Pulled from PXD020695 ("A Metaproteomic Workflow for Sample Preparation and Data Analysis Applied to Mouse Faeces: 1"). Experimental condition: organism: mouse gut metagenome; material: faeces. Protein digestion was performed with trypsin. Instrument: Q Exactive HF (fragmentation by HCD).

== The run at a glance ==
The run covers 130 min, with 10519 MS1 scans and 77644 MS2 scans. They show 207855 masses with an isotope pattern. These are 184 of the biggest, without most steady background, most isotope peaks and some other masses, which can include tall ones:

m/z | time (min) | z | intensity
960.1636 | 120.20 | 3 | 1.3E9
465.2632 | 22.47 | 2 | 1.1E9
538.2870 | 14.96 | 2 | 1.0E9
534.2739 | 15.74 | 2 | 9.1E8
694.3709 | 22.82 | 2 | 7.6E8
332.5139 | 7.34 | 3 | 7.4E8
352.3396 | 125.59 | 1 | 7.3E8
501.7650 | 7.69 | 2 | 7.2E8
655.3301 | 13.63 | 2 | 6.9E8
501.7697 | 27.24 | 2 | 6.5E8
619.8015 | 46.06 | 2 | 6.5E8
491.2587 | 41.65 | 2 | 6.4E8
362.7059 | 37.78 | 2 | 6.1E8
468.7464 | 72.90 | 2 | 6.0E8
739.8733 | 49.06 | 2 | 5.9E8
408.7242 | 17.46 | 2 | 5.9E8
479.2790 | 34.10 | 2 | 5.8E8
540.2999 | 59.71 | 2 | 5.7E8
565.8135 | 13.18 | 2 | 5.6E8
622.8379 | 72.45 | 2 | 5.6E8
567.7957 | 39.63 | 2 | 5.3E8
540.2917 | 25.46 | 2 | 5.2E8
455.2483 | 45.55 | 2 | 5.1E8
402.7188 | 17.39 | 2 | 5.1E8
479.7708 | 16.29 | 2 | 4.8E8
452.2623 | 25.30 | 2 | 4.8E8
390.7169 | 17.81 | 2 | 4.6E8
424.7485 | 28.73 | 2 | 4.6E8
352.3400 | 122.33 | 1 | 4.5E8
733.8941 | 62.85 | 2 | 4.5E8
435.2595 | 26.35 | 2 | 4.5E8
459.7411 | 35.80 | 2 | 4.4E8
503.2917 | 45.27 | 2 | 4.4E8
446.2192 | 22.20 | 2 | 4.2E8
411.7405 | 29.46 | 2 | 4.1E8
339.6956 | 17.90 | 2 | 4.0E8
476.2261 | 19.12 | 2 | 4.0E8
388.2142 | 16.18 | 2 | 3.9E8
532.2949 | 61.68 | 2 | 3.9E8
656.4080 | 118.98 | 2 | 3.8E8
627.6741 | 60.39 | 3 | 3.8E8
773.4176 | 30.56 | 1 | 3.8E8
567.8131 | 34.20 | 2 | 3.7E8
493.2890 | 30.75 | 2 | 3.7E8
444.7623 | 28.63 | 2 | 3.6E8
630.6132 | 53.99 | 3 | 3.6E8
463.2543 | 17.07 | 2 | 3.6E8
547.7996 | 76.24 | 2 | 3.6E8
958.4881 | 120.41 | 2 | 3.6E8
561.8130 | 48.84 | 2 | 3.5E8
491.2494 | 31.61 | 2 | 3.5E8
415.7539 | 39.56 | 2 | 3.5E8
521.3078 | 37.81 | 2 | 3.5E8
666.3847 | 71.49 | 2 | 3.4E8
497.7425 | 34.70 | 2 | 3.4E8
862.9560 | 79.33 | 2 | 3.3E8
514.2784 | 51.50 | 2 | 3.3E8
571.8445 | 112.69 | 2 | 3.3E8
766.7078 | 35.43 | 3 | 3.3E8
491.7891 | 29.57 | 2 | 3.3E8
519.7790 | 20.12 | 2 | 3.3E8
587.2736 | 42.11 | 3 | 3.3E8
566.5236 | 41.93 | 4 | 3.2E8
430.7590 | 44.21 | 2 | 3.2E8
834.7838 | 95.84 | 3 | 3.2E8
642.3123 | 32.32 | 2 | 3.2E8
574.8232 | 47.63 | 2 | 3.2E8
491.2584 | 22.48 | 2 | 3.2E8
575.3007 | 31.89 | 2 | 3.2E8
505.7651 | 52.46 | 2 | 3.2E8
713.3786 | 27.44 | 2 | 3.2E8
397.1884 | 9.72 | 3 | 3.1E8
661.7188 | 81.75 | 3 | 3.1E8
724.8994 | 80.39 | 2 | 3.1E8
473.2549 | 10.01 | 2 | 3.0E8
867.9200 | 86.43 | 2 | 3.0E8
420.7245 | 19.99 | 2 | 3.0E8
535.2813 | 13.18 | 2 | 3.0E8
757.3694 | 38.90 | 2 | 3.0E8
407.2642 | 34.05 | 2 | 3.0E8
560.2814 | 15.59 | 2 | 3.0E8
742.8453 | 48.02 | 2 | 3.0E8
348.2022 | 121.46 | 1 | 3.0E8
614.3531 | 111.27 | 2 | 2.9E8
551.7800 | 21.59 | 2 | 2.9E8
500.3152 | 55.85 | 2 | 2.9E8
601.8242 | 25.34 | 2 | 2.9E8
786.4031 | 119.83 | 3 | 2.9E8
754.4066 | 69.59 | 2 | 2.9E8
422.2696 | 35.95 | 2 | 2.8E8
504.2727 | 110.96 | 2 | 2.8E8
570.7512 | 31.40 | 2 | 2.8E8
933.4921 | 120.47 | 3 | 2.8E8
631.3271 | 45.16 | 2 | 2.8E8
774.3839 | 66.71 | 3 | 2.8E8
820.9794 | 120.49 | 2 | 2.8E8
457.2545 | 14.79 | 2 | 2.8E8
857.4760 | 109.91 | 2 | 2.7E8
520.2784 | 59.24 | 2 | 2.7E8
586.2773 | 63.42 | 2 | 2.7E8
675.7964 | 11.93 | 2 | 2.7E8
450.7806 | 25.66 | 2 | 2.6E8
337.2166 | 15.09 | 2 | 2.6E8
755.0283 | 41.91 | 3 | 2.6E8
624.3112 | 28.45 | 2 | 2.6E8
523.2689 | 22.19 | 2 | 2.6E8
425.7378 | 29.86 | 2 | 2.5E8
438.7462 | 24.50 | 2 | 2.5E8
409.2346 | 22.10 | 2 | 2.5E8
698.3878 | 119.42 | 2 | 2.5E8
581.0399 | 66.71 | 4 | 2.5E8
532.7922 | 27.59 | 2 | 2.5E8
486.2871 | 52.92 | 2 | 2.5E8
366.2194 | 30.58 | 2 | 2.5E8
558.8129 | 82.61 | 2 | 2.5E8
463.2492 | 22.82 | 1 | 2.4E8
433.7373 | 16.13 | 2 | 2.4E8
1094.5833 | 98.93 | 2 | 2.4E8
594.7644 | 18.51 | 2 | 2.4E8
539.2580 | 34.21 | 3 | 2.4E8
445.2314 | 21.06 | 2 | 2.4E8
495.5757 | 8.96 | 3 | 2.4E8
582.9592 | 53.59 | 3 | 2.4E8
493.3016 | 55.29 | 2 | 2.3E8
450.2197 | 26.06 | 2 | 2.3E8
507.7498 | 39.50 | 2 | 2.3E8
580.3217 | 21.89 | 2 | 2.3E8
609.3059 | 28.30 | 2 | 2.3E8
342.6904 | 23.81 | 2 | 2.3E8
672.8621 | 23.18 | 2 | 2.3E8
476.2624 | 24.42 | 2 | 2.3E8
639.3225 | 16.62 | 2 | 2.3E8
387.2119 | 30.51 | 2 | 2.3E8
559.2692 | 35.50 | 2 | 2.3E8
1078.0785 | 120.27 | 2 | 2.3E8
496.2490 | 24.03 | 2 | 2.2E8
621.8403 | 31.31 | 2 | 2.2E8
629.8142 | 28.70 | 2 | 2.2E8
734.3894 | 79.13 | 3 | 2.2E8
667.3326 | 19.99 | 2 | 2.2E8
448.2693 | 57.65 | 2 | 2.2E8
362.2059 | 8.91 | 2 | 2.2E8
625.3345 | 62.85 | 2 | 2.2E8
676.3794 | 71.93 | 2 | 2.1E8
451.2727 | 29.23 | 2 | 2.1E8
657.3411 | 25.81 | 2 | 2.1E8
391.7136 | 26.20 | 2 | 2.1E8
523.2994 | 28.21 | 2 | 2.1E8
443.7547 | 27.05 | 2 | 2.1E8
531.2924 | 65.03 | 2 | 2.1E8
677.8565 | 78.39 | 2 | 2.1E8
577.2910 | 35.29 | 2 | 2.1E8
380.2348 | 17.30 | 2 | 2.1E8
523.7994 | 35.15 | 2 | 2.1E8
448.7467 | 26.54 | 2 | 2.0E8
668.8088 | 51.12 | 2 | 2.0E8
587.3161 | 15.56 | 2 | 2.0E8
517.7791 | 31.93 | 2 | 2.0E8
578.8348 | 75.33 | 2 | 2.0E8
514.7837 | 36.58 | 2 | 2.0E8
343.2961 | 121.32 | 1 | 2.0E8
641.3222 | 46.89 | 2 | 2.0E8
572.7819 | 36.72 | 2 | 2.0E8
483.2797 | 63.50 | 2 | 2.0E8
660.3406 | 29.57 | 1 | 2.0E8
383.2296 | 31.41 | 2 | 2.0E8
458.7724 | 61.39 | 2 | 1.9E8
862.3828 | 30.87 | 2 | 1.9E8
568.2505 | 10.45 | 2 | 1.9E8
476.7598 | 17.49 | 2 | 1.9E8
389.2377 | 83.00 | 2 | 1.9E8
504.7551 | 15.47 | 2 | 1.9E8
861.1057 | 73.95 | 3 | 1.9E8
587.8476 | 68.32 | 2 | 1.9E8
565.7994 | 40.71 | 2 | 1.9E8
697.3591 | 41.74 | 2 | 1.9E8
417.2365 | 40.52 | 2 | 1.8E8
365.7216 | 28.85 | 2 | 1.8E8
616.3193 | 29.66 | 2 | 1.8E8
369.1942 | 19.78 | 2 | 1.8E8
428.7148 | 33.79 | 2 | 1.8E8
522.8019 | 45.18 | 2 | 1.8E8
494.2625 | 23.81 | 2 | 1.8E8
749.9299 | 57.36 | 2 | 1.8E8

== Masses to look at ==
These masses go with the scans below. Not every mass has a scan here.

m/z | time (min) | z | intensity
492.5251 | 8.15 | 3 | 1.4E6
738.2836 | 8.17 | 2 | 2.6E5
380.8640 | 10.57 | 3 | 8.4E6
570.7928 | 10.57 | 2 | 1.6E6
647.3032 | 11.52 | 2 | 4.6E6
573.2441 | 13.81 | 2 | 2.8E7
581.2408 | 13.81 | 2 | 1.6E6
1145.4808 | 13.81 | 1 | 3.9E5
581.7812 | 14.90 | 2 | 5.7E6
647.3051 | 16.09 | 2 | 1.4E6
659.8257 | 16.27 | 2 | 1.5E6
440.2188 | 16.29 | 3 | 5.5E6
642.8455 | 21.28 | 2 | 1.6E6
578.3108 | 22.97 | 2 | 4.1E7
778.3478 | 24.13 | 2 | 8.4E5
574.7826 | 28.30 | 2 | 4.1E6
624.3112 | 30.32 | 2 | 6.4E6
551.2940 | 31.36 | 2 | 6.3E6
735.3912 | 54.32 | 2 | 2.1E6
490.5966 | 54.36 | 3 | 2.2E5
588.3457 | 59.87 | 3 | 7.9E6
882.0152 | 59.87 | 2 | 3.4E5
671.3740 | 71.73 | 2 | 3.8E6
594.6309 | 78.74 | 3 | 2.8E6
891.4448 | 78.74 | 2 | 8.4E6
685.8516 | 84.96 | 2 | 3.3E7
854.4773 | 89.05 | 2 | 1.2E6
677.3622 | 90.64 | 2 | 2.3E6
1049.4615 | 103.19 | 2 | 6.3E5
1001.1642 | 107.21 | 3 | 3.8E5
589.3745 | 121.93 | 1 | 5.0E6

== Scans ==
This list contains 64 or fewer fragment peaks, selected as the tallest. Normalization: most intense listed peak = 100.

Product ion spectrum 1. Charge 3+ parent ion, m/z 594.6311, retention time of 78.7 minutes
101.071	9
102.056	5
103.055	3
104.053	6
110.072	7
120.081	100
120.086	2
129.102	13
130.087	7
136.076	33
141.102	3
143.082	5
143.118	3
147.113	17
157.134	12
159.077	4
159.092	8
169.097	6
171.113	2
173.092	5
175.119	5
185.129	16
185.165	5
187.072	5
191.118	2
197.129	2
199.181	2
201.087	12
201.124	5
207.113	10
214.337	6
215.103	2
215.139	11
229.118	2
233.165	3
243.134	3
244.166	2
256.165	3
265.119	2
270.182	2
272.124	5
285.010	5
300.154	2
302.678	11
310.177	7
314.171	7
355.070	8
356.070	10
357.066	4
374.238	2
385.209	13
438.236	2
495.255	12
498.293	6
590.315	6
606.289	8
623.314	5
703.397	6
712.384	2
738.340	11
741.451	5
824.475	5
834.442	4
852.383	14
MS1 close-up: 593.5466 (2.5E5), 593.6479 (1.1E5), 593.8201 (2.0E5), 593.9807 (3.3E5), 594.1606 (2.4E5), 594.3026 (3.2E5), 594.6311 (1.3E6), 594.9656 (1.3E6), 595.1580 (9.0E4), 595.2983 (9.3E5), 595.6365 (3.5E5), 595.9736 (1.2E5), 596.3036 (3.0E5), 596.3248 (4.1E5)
Assignment: LAAEIVDAFNDQGGAYK (very high)
What each peak is: imm. Q (101.071) | imm. E (102.056) | imm. F (120.081) | y_1-H2O (129.102) | y_1-NH3 (130.087) | imm. Y (136.076) | int. AA (143.082) | y_1 (147.113) | a_2 (157.134) | int. DA-CO (159.077) | int. AE-CO (173.092) | b_2 (185.129) | int. DA (187.072) | int. AE (201.087) | int. VD (215.103) | int. EI-CO (215.139) | int. EI (243.134) | b_3 (256.165) | int. AAE (272.124) | y_2 (310.177) | int. AEI (314.171) | b_4 (385.209) | y_4 (438.236) | y_5 (495.255) | b_5 (498.293) | y_6-NH3 (606.289) | y_6 (623.314) | b_7 (712.384) | y_7 (738.340) | y_8 (852.383)

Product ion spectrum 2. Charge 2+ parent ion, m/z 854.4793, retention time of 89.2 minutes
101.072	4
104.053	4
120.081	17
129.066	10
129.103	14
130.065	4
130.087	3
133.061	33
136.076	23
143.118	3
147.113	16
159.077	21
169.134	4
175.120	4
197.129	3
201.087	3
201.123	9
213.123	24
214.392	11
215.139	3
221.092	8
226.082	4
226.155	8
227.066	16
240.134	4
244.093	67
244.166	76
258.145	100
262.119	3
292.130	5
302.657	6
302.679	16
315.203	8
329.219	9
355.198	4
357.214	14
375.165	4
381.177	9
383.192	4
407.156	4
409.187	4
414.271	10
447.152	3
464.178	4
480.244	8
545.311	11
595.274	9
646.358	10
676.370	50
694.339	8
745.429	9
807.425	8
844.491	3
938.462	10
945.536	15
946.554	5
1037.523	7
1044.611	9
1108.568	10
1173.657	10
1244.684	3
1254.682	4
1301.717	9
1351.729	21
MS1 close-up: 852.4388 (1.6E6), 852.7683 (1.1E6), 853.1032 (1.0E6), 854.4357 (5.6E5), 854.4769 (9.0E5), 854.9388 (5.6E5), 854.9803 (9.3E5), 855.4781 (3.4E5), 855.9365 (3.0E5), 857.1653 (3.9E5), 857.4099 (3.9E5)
Assignment: TGVVPPADVDVIMVAPK (high)
What each peak is: imm. M (104.053) | y_1-H2O (129.103) | y_1-NH3 (130.087) | y_1 (147.113) | b_2 (159.077) | int. VP-CO (169.134) | int. VP (197.129) | y_2-H2O (226.155) | b_3-H2O (240.134) | y_2 (244.166) | b_3 (258.145) | y_3 (315.203) | a_4 (329.219) | b_4 (357.214) | int. PPAD (381.177) | int. PADV (383.192) | y_4 (414.271) | int. PPADV (480.244) | y_5 (545.311) | int. PPADVD (595.274) | y_13²⁺ (676.370) | y_12 (1254.682) | y_13 (1351.729)

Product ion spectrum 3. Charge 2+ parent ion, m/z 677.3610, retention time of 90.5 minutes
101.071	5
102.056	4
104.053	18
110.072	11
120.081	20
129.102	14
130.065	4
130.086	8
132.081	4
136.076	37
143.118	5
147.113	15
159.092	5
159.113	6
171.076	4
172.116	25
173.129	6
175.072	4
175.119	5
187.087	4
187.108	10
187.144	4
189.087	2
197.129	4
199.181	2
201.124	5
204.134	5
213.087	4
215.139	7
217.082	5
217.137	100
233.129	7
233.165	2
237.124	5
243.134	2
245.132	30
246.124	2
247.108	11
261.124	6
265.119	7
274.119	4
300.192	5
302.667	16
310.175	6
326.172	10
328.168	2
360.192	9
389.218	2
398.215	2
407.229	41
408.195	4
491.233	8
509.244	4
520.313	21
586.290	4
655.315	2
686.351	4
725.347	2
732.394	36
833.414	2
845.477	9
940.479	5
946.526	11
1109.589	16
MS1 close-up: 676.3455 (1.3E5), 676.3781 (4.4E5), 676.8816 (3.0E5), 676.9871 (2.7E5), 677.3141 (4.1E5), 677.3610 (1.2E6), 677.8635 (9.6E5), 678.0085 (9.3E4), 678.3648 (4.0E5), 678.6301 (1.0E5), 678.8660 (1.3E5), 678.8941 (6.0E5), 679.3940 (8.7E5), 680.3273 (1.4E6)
Assignment: MIYTLPDLPYK (very high)
What each peak is: imm. M (104.053) | y_1-H2O (129.102) | y_1-NH3 (130.086) | imm. Y (136.076) | y_1 (147.113) | int. TL-CO (187.144) | int. TL-H2O (197.129) | int. PD (213.087) | int. TL (215.139) | a_2 (217.137) | int. PY-CO (233.129) | int. YT-CO (237.124) | b_2 (245.132) | int. YT-H2O (247.108) | int. PY (261.124) | int. YT (265.119) | y_2 (310.175) | int. LPD (326.172) | y_3-H2O (389.218) | y_3 (407.229) | b_3 (408.195) | b_4-H2O (491.233) | b_4 (509.244) | y_4 (520.313) | int. PDLPY (586.290) | y_6 (732.394) | y_7 (845.477) | y_8 (946.526) | y_9 (1109.589)

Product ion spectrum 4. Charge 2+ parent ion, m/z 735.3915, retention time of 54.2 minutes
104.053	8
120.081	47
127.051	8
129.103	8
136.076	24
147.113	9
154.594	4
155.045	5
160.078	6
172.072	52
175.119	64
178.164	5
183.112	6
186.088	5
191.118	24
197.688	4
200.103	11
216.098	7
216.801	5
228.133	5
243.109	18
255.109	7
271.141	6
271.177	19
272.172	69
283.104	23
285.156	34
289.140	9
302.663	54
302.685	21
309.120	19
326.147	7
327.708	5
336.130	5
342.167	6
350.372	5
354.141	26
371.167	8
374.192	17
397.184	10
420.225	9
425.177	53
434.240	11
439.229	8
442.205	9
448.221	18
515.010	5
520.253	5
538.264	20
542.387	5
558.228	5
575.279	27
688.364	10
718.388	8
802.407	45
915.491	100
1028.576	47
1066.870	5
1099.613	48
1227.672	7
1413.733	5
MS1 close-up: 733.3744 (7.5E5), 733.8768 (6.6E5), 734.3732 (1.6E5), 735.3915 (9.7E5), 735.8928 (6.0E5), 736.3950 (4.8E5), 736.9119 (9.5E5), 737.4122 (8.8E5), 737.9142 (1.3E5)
Assignment: GNAGAAIINLSSEPR (very high)
What each peak is: b_2-NH3 (155.045) | b_2 (172.072) | y_1 (175.119) | int. NA (186.088) | int. AGA (200.103) | int. IN (228.133) | b_3 (243.109) | int. AGAA (271.141) | y_2 (272.172) | b_4-NH3 (283.104) | b_5-NH3 (354.141) | b_5 (371.167) | b_6-NH3 (425.177) | b_6 (442.205) | b_7-NH3 (538.264) | y_5 (575.279) | y_6 (688.364) | y_7 (802.407) | y_8 (915.491) | y_9 (1028.576) | y_10 (1099.613) | y_12 (1227.672)

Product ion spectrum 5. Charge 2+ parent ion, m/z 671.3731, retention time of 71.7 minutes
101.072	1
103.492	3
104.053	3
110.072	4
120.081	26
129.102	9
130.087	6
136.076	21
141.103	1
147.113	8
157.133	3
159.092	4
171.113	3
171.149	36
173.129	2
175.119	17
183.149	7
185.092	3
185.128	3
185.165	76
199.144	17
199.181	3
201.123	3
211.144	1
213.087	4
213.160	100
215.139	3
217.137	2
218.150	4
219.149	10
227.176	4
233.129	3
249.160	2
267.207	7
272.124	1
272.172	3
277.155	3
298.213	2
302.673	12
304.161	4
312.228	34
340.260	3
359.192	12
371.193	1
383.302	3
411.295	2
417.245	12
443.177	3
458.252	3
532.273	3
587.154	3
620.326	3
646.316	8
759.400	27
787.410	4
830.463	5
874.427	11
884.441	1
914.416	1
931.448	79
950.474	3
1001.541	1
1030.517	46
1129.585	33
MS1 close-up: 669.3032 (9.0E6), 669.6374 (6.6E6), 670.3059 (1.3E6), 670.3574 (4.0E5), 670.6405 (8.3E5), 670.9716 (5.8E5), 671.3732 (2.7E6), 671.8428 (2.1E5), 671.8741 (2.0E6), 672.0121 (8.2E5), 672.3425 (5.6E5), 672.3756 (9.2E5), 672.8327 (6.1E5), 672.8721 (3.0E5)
Assignment: LVVVGDLNDIER (very high)
What each peak is: int. VV-CO (171.149) | y_1 (175.119) | a_2 (185.165) | int. VV (199.144) | b_2 (213.160) | int. VGD (272.124) | int. VVV (298.213) | y_2 (304.161) | b_3 (312.228) | int. VVGD (371.193) | a_4 (383.302) | b_4 (411.295) | y_3 (417.245) | y_4 (532.273) | y_5 (646.316) | y_6 (759.400) | y_7 (874.427) | y_8-NH3 (914.416) | y_8 (931.448) | y_9 (1030.517) | y_10 (1129.585)

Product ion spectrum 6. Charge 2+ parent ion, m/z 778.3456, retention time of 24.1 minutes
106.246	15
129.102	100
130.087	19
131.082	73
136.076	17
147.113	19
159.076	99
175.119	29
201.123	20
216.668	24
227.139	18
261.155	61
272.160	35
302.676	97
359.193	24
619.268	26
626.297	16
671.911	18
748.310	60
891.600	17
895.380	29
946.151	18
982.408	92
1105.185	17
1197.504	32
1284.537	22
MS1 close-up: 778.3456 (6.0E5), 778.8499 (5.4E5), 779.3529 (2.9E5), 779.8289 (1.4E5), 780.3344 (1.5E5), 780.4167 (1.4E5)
Assignment: SALSSQSFEDQDNK (high)
What each peak is: y_1-H2O (129.102) | y_1-NH3 (130.087) | a_2 (131.082) | y_1 (147.113) | b_2 (159.076) | int. LS (201.123) | y_2 (261.155) | b_3 (272.160) | b_4 (359.193) | y_5 (619.268) | y_6 (748.310) | y_7 (895.380) | y_8 (982.408) | y_10 (1197.504) | y_11 (1284.537)

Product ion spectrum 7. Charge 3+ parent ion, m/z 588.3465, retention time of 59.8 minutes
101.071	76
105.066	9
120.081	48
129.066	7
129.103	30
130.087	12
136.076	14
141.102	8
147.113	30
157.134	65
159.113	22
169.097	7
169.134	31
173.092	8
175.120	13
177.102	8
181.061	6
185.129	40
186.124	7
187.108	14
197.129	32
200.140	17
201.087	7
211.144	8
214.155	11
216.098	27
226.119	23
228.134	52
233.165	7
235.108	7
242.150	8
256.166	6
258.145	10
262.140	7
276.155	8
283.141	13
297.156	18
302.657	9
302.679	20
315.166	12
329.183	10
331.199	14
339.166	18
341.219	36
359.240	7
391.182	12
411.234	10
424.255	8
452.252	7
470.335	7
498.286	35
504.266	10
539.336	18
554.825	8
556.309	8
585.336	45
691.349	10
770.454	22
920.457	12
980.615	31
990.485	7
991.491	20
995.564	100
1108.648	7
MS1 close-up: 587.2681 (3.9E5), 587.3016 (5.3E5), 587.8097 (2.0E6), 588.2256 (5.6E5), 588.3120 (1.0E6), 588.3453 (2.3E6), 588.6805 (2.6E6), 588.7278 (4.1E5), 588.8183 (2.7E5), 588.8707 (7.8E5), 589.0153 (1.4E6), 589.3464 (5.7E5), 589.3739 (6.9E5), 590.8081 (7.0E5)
Assignment: VSQLNLLPQGKPEALR (very high)
What each peak is: imm. Q (101.071) | a_2 (159.113) | b_2-H2O (169.097) | y_1 (175.120) | b_2 (187.108) | int. PQG (283.141) | b_3-H2O (297.156) | b_3 (315.166) | int. SQL (329.183) | int. LNL (341.219) | y_3 (359.240) | int. PQGK (411.234) | y_9²⁺ (498.286) | y_10²⁺ (554.825) | y_5 (585.336) | y_7 (770.454) | y_9 (995.564) | y_10 (1108.648)

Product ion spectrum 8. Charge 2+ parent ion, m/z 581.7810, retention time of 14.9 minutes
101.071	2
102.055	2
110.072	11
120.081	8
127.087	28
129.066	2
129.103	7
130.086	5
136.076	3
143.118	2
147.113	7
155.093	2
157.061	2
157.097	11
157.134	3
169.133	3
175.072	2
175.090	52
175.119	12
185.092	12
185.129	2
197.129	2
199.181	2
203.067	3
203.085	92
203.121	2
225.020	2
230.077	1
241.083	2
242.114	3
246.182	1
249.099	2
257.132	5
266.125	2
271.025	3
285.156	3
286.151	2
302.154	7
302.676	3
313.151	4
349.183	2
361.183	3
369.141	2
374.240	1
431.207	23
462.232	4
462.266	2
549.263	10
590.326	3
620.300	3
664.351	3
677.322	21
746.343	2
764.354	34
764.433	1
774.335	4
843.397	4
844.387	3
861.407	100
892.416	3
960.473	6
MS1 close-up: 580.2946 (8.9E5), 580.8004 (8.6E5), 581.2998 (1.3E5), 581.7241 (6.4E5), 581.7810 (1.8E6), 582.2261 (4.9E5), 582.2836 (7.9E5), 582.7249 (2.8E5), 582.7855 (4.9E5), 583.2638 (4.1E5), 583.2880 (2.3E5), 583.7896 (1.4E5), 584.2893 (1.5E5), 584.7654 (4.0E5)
Assignment: DNDQVQLSSR isolated at M+1 (low)
What each peak is: imm. Q (101.071) | y_1 (175.119) | b_2 (230.077) | y_3 (349.183) | y_4 (462.266) | y_5 (590.326)

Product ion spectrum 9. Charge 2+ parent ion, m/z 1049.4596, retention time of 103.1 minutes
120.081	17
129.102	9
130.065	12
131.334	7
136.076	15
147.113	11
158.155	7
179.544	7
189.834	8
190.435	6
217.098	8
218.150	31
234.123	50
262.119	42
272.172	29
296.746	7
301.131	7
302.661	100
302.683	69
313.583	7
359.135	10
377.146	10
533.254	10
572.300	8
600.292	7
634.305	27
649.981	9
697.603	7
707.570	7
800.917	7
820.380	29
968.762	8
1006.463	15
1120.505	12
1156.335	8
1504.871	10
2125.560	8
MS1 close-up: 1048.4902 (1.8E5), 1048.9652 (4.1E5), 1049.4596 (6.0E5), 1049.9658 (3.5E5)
Assignment: NFDAN(+0.98)GNMINWWTEADAK (moderate); or NFDANGNMINWWTEADAK isolated at M+1 (very low); or NFDANGN(+0.98)MINWWTEADAK (very low)
What each peak is (top candidate): imm. F (120.081) | y_1-H2O (129.102) | y_1 (147.113) | y_2 (218.150) | a_2 (234.123) | b_2 (262.119) | int. NW (301.131) | b_3-H2O (359.135) | b_3 (377.146) | y_5 (533.254) | int. INWW (600.292) | y_6 (634.305) | y_7 (820.380) | y_8 (1006.463) | y_9 (1120.505)

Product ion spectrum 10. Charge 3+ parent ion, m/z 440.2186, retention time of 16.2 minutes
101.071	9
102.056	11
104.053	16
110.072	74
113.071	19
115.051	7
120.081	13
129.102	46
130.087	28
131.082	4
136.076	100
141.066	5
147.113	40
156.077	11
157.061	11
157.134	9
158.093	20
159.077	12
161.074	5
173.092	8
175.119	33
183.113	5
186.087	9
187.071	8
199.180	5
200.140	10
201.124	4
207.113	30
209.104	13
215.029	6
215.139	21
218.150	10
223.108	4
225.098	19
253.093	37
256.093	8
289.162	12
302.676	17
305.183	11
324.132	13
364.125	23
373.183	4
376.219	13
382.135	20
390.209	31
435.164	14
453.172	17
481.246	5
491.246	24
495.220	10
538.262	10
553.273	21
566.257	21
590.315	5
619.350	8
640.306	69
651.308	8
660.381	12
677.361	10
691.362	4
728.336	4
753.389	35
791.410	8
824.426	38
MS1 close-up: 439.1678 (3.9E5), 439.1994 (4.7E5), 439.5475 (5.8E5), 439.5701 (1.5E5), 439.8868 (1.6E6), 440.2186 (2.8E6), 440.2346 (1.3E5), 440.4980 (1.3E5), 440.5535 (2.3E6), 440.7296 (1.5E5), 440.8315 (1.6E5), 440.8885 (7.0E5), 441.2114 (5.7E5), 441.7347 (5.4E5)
Assignment: IEDHAISYTNR (very high)
What each peak is: imm. E (102.056) | imm. H (110.072) | imm. Y (136.076) | y_1-NH3 (158.093) | y_1 (175.119) | int. IS-H2O (183.113) | int. IS (201.124) | int. HA (209.104) | a_2 (215.139) | int. DH-CO (225.098) | int. DH (253.093) | y_2 (289.162) | int. DHA (324.132) | int. EDH-H2O (364.125) | y_3-NH3 (373.183) | int. EDH (382.135) | y_3 (390.209) | int. EDHA (453.172) | y_8²⁺ (481.246) | b_4 (495.220) | a_5 (538.262) | y_4 (553.273) | b_5 (566.257) | y_5 (640.306) | y_6 (753.389) | y_7 (824.426)

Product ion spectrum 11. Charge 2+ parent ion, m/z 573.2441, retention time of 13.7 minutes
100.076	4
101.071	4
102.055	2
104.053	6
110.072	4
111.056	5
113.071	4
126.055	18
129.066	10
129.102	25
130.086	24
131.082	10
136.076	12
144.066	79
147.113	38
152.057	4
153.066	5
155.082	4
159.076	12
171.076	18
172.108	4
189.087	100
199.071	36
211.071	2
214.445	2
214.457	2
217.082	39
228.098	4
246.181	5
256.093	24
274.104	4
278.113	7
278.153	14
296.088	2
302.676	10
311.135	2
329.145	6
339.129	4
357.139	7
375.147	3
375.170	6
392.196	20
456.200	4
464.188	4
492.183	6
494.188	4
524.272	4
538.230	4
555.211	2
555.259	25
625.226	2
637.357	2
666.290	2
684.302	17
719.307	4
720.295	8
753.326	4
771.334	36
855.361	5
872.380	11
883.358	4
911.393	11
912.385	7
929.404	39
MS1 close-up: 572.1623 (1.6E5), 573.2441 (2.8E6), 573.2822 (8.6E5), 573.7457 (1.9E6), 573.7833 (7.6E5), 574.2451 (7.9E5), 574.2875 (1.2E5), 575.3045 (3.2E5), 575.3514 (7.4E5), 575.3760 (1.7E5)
Assignment: DTGTSEYNMK (very high)
What each peak is: imm. E (102.055) | imm. M (104.053) | y_1-H2O (129.102) | y_1-NH3 (130.086) | int. TG-CO (131.082) | imm. Y (136.076) | y_1 (147.113) | int. TG (159.076) | a_2 (189.087) | b_2-H2O (199.071) | b_2 (217.082) | b_3-H2O (256.093) | b_3 (274.104) | int. YN (278.113) | y_2 (278.153) | b_4-H2O (357.139) | b_4 (375.147) | y_3-NH3 (375.170) | y_3 (392.196) | y_8-H2O²⁺ (456.200) | int. SEYN (494.188) | y_4-NH3 (538.230) | y_4 (555.259) | y_5-H2O (666.290) | y_5 (684.302) | y_6-H2O (753.326) | y_6 (771.334) | y_7-NH3 (855.361) | y_7 (872.380) | y_8-H2O (911.393) | y_8-NH3 (912.385) | y_8 (929.404)

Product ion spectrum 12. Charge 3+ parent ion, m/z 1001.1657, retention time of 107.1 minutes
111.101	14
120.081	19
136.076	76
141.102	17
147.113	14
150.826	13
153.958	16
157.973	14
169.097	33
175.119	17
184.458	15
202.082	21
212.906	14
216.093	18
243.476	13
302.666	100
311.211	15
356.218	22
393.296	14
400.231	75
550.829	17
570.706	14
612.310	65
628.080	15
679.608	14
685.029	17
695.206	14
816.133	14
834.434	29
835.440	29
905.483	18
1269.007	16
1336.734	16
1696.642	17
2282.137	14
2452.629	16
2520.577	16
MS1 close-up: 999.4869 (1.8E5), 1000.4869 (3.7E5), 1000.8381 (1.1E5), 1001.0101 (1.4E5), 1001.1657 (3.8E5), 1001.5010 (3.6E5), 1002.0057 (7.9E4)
Assignment: none found

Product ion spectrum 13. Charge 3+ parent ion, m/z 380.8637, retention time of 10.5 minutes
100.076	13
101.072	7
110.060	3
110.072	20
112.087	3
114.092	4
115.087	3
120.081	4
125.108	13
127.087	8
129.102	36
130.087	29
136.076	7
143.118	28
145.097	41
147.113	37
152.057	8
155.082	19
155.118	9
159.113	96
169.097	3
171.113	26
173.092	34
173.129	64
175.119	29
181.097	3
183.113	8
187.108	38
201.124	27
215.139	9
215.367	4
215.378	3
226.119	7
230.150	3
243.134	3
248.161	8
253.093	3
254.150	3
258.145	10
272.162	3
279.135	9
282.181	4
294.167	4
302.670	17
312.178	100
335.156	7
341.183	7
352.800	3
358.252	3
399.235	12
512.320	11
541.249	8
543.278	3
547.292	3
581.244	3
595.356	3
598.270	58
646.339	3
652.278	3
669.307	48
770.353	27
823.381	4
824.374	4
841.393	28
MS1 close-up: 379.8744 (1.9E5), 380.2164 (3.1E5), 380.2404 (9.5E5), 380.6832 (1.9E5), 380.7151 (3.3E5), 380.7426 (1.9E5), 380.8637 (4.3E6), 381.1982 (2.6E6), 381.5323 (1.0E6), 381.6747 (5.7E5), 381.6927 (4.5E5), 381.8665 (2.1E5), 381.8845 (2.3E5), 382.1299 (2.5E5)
Assignment: ISVATAGNDHR (very high)
What each peak is: imm. H (110.072) | imm. R-NH3 (112.087) | int. VA-CO (143.118) | int. AT-CO (145.097) | int. AT-H2O (155.082) | int. SV-CO (159.113) | int. SV-H2O (169.097) | int. VA (171.113) | int. AT (173.092) | a_2 (173.129) | y_1 (175.119) | b_2-H2O (183.113) | int. SV (187.108) | b_2 (201.124) | int. DH (253.093) | int. VAT-H2O (254.150) | int. SVA (258.145) | int. VAT (272.162) | b_3-H2O (282.181) | y_2-H2O (294.167) | y_2 (312.178) | y_6²⁺ (335.156) | y_4 (541.249) | y_5-NH3 (581.244) | y_5 (598.270) | y_6-NH3 (652.278) | y_6 (669.307) | y_7 (770.353) | y_8-H2O (823.381) | y_8 (841.393)

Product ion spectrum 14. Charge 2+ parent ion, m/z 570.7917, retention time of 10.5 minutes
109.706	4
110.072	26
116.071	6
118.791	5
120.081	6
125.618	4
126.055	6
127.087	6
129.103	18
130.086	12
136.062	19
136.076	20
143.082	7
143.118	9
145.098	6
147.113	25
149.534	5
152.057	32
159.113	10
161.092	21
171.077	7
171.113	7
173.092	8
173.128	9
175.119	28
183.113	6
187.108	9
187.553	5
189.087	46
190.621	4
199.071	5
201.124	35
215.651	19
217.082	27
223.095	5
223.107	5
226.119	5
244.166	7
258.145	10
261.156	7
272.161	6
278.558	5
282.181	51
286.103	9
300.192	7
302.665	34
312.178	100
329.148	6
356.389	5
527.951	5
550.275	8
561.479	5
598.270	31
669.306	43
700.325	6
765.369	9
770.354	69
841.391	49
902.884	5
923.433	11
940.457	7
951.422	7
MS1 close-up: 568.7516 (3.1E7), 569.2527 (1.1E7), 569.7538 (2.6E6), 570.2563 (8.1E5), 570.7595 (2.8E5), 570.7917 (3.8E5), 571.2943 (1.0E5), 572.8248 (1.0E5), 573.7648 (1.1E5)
Same neutral mass as scan 13, at another charge and at about the same time. Shared peaks include that scan's b_2, y_1, y_2, y_5, y_6, y_7 and y_8.
Assignment: ISVATAGNDHR (very high)
What each peak is: imm. H (110.072) | int. VA-CO (143.118) | int. AT-CO (145.098) | int. SV-CO (159.113) | int. VA (171.113) | int. AT (173.092) | a_2 (173.128) | y_1 (175.119) | b_2-H2O (183.113) | int. SV (187.108) | b_2 (201.124) | int. SVA (258.145) | int. VAT (272.161) | b_3-H2O (282.181) | b_3 (300.192) | y_2 (312.178) | y_5 (598.270) | y_6 (669.306) | y_7 (770.354) | y_8 (841.391) | y_9-NH3 (923.433) | y_9 (940.457)

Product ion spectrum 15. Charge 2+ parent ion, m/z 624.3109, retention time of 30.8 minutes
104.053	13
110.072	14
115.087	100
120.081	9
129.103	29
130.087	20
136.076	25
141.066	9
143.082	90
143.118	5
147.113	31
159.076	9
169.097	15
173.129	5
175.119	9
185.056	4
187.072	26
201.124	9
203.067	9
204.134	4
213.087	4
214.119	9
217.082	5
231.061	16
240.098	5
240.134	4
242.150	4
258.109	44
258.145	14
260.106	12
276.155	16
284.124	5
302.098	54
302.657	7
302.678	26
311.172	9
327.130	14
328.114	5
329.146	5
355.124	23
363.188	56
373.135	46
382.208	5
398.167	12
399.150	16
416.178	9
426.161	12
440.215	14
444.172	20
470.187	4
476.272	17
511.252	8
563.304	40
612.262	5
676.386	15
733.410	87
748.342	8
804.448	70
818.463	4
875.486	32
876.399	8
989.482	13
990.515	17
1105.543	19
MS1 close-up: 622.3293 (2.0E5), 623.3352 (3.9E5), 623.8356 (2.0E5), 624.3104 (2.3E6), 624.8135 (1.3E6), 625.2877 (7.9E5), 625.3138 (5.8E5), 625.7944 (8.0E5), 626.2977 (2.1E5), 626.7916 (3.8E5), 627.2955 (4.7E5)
Assignment: AADDAAGLSISEK (very high)
What each peak is: a_2 (115.087) | y_1-H2O (129.103) | y_1-NH3 (130.087) | b_2 (143.082) | y_1 (147.113) | int. AD-CO (159.076) | int. LS-CO (173.129) | int. AD (187.072) | int. LS (201.124) | int. DD-CO (203.067) | int. SE (217.082) | int. DD (231.061) | b_3-H2O (240.098) | int. AGL (242.150) | b_3 (258.109) | y_2-H2O (258.145) | y_2 (276.155) | int. ADD (302.098) | b_4-H2O (355.124) | y_3 (363.188) | b_4 (373.135) | a_5 (416.178) | b_5-H2O (426.161) | b_5 (444.172) | y_4 (476.272) | y_5 (563.304) | y_6 (676.386) | y_7 (733.410) | y_8 (804.448) | y_9 (875.486) | y_10 (990.515) | y_11 (1105.543)

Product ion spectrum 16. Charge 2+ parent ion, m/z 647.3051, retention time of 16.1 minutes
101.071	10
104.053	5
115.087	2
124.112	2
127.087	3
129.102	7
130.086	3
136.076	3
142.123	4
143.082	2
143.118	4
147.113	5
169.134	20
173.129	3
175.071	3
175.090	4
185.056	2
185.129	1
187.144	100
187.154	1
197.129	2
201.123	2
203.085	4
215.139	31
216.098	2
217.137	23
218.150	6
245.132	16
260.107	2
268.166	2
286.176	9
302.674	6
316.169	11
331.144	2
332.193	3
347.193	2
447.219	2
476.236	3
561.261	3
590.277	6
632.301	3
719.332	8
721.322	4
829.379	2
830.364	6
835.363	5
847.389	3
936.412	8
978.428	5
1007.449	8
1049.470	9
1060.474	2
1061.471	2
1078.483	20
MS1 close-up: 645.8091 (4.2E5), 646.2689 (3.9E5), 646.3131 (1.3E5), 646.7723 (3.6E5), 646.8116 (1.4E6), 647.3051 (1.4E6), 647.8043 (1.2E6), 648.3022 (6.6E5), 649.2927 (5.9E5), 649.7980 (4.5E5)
Assignment: IMAMQSANDNAK (very high)
What each peak is: imm. Q (101.071) | imm. M (104.053) | y_1-H2O (129.102) | y_1-NH3 (130.086) | y_1 (147.113) | y_2-NH3 (201.123) | a_2 (217.137) | y_2 (218.150) | b_2 (245.132) | b_3 (316.169) | int. AMQ (331.144) | y_3 (332.193) | y_4 (447.219) | y_5 (561.261) | y_6 (632.301) | y_7 (719.332) | b_8 (847.389) | y_9 (978.428) | y_10 (1049.470)

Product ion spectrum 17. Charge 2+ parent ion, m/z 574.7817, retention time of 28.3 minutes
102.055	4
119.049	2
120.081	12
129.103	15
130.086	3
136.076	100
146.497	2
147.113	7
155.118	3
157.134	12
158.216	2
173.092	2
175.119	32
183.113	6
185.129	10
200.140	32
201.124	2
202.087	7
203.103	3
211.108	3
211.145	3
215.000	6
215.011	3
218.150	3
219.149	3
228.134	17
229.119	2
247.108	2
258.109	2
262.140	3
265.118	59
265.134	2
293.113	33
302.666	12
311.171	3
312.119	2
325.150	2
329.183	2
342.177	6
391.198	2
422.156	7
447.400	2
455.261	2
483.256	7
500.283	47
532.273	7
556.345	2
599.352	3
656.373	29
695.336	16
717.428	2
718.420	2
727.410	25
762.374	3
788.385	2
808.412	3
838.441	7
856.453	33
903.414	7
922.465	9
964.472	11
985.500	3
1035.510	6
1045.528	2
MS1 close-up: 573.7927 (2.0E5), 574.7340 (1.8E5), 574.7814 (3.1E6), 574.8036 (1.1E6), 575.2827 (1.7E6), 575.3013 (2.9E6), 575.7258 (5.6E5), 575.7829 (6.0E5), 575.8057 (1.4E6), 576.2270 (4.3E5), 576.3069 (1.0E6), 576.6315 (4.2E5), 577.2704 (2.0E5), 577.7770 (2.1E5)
Assignment: YEEAGVPIDR (high)
What each peak is: imm. E (102.055) | imm. Y (136.076) | y_1 (175.119) | int. ID-CO (201.124) | int. PI (211.145) | int. AGV (228.134) | int. ID (229.119) | int. EAG (258.109) | a_2 (265.118) | b_2 (293.113) | b_3 (422.156) | y_4-NH3 (483.256) | y_4 (500.283) | y_5 (599.352) | y_6 (656.373) | y_7 (727.410) | y_8-H2O (838.441) | y_8 (856.453) | y_9 (985.500)

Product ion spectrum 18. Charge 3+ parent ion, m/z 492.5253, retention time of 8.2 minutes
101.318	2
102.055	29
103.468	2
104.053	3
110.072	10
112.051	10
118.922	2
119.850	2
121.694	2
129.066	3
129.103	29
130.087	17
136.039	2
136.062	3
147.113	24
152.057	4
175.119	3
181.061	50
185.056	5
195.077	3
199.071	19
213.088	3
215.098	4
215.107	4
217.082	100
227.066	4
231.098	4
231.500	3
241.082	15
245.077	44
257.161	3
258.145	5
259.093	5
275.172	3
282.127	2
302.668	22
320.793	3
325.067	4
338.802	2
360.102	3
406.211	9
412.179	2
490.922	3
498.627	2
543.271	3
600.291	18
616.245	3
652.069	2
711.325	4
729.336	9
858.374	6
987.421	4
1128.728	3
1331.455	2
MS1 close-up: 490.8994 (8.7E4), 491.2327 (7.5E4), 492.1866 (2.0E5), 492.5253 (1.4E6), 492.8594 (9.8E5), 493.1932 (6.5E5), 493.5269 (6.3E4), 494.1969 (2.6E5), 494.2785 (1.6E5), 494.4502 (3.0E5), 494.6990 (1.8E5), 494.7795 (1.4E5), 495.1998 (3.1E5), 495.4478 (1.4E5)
Assignment: DEDEEEEGHMQK (very high)
What each peak is: imm. E (102.055) | imm. M (104.053) | imm. H (110.072) | y_1-H2O (129.103) | y_1-NH3 (130.087) | y_1 (147.113) | a_2 (217.082) | b_2-H2O (227.066) | int. EE-CO (231.098) | int. EE-H2O (241.082) | b_2 (245.077) | y_2-H2O (257.161) | y_2-NH3 (258.145) | int. EE (259.093) | y_2 (275.172) | b_3 (360.102) | y_3 (406.211) | y_4 (543.271) | y_5 (600.291) | y_10²⁺ (616.245) | y_6-H2O (711.325) | y_6 (729.336) | y_7 (858.374) | y_8 (987.421)

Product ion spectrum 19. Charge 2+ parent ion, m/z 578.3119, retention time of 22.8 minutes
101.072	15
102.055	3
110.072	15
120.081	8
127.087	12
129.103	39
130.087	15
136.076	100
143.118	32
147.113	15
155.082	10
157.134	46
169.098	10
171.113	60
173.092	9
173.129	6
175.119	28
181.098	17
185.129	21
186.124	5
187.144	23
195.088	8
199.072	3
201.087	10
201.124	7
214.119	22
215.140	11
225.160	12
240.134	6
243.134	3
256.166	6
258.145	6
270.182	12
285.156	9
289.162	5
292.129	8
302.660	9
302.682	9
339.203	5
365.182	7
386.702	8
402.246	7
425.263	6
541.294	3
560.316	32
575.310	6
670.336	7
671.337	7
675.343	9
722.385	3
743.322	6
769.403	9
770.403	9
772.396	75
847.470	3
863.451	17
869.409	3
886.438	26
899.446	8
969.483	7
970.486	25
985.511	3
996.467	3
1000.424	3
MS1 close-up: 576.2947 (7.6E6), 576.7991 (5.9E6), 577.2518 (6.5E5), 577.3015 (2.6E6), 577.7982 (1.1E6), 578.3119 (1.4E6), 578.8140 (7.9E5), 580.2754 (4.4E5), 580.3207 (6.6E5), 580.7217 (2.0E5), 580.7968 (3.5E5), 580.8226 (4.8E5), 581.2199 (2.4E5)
Assignment: VAVNPDGTLNR (very high)
What each peak is: a_2 (143.118) | b_2 (171.113) | y_1 (175.119) | b_3 (270.182) | int. AVN (285.156) | y_2 (289.162) | y_7²⁺ (386.702) | y_3 (402.246) | y_5 (560.316) | y_6 (675.343) | y_7 (772.396) | y_8-NH3 (869.409) | y_8 (886.438) | y_9 (985.511)

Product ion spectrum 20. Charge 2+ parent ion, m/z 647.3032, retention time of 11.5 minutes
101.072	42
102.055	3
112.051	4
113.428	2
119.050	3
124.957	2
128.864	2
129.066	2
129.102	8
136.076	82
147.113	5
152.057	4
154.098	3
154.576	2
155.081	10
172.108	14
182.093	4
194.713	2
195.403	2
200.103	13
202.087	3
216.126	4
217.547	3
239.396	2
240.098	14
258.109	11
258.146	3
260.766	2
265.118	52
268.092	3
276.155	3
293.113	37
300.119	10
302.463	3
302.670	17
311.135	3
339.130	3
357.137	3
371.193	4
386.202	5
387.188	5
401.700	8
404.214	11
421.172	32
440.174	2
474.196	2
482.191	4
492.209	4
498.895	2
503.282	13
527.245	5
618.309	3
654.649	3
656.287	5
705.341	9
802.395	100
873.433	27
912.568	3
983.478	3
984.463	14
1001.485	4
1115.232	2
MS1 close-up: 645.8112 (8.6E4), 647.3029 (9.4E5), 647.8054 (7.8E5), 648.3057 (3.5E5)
Assignment: YEQAPSDVQQ(+0.98)K (very high)
What each peak is: imm. Q (101.072) | imm. E (102.055) | y_1-H2O (129.102) | imm. Y (136.076) | y_1 (147.113) | int. QA-CO (172.108) | int. QA (200.103) | int. EQ-H2O (240.098) | int. EQ (258.109) | y_2-H2O (258.146) | a_2 (265.118) | y_2 (276.155) | b_2 (293.113) | int. PSD (300.119) | y_3-H2O (386.202) | y_3-NH3 (387.188) | y_7²⁺ (401.700) | y_3 (404.214) | b_3 (421.172) | b_4-H2O (474.196) | b_4 (492.209) | y_4 (503.282) | int. PSDVQ (527.245) | y_5 (618.309) | int. PSDVQQ(+0.98) (656.287) | y_6 (705.341) | y_7 (802.395) | y_8 (873.433) | y_9-H2O (983.478) | y_9-NH3 (984.463) | y_9 (1001.485)

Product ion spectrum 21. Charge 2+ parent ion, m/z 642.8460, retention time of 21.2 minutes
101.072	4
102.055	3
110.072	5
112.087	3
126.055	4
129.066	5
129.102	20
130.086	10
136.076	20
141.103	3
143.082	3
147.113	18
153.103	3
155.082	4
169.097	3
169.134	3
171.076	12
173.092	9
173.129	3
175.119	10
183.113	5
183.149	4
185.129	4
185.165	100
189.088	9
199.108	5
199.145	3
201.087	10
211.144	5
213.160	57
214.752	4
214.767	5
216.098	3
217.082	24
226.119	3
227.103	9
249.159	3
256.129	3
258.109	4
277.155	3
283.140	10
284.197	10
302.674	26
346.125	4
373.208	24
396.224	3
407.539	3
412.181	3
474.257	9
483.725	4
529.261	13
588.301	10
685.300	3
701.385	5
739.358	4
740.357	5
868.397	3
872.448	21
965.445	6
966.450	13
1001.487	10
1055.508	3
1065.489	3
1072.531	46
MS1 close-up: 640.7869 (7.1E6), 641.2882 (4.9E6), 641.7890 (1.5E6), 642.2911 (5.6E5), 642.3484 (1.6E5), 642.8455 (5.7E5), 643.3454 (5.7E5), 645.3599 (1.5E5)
Assignment: VIAEGNINTPEK (very high)
What each peak is: imm. E (102.055) | y_1-H2O (129.102) | y_1-NH3 (130.086) | y_1 (147.113) | int. AE-CO (173.092) | int. IA (185.129) | a_2 (185.165) | int. TP (199.108) | int. AE (201.087) | b_2 (213.160) | int. NT (216.098) | int. PE (227.103) | int. AEG (258.109) | b_3 (284.197) | y_3 (373.208) | y_4 (474.257) | y_5 (588.301) | y_6 (701.385) | y_8 (872.448) | y_9 (1001.487) | y_10-NH3 (1055.508) | y_10 (1072.531)

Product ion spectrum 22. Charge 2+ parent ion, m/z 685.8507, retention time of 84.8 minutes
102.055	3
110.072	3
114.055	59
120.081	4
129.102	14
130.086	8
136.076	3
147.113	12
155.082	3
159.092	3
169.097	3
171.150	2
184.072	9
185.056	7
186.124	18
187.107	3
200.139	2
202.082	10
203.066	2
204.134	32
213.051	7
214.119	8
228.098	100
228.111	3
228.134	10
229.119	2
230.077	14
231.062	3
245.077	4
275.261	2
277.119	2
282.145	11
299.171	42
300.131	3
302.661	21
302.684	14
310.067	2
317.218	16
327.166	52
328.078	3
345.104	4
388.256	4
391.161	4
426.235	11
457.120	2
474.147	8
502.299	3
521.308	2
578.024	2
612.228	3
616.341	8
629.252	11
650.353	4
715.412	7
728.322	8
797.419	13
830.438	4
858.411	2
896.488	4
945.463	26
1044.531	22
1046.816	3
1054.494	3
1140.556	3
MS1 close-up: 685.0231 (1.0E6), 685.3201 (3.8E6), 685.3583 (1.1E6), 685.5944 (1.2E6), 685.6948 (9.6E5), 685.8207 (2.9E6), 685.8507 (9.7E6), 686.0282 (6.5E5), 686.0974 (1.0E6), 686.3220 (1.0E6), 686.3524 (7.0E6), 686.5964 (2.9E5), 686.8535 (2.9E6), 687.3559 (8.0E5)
Assignment: unassigned

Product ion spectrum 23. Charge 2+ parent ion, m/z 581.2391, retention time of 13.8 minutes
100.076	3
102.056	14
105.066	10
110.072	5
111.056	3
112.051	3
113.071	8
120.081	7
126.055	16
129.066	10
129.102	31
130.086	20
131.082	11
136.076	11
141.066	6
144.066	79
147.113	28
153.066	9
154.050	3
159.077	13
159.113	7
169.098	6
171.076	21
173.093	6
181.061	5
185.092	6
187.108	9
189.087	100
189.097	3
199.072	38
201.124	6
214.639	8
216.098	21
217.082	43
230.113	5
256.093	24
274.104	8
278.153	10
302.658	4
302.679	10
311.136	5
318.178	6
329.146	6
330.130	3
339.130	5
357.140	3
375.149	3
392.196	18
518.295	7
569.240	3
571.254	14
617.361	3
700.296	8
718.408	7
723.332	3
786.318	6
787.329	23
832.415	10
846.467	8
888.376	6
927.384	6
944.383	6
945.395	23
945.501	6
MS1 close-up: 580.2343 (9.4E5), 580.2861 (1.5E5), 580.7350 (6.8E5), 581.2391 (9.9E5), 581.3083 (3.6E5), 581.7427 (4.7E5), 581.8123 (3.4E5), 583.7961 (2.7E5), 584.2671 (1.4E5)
Compared with scan 11, the neutral mass is about 15.99 Da heavier. The peaks in common include that scan's b_2, b_3, b_4 and y_1. Moved by the same mass: that scan's y_4 to 571.254, y_5 to 700.296, y_6 to 787.329, y_7 to 888.376, y_8 to 945.395.
Assignment: DTGTSEYNM(+15.99)K (very high)
What each peak is: imm. E (102.056) | y_1-H2O (129.102) | y_1-NH3 (130.086) | int. TG-CO (131.082) | imm. Y (136.076) | int. TG-H2O (141.066) | y_1 (147.113) | int. TG (159.077) | a_2 (189.087) | b_2-H2O (199.072) | b_2 (217.082) | b_3-H2O (256.093) | b_3 (274.104) | b_4-H2O (357.140) | b_4 (375.149) | y_4 (571.254) | y_5 (700.296) | y_6-CH4SO (723.332) | y_6 (787.329) | y_7 (888.376) | y_8-H2O (927.384) | y_8 (945.395)

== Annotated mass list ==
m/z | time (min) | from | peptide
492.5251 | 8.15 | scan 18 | DEDEEEEGHMQK
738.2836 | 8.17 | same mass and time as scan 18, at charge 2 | DEDEEEEGHMQK
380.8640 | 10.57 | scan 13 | ISVATAGNDHR
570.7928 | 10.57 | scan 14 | ISVATAGNDHR
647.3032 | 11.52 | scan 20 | YEQAPSDVQQ(+0.98)K
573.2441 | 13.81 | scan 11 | DTGTSEYNMK
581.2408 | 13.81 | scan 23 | DTGTSEYNM(+15.99)K
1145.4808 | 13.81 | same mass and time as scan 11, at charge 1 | DTGTSEYNMK
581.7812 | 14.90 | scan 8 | DNDQVQLSSR isolated at M+1 (uncertain)
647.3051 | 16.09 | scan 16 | IMAMQSANDNAK
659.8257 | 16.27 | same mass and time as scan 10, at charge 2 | IEDHAISYTNR
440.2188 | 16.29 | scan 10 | IEDHAISYTNR
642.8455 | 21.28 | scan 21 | VIAEGNINTPEK
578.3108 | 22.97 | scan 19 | VAVNPDGTLNR
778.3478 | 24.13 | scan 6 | SALSSQSFEDQDNK
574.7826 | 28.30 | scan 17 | YEEAGVPIDR
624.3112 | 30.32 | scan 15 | AADDAAGLSISEK
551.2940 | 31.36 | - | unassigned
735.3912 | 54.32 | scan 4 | GNAGAAIINLSSEPR
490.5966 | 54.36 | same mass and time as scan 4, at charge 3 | GNAGAAIINLSSEPR
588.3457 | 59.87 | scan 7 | VSQLNLLPQGKPEALR
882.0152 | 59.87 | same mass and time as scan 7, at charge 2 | VSQLNLLPQGKPEALR
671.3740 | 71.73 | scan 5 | LVVVGDLNDIER
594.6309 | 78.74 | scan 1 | LAAEIVDAFNDQGGAYK
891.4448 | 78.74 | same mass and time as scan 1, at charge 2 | LAAEIVDAFNDQGGAYK
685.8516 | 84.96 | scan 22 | unassigned
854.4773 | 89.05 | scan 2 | TGVVPPADVDVIMVAPK
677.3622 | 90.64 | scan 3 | MIYTLPDLPYK
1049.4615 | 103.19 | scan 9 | NFDAN(+0.98)GNMINWWTEADAK (uncertain)
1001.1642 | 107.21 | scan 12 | unassigned
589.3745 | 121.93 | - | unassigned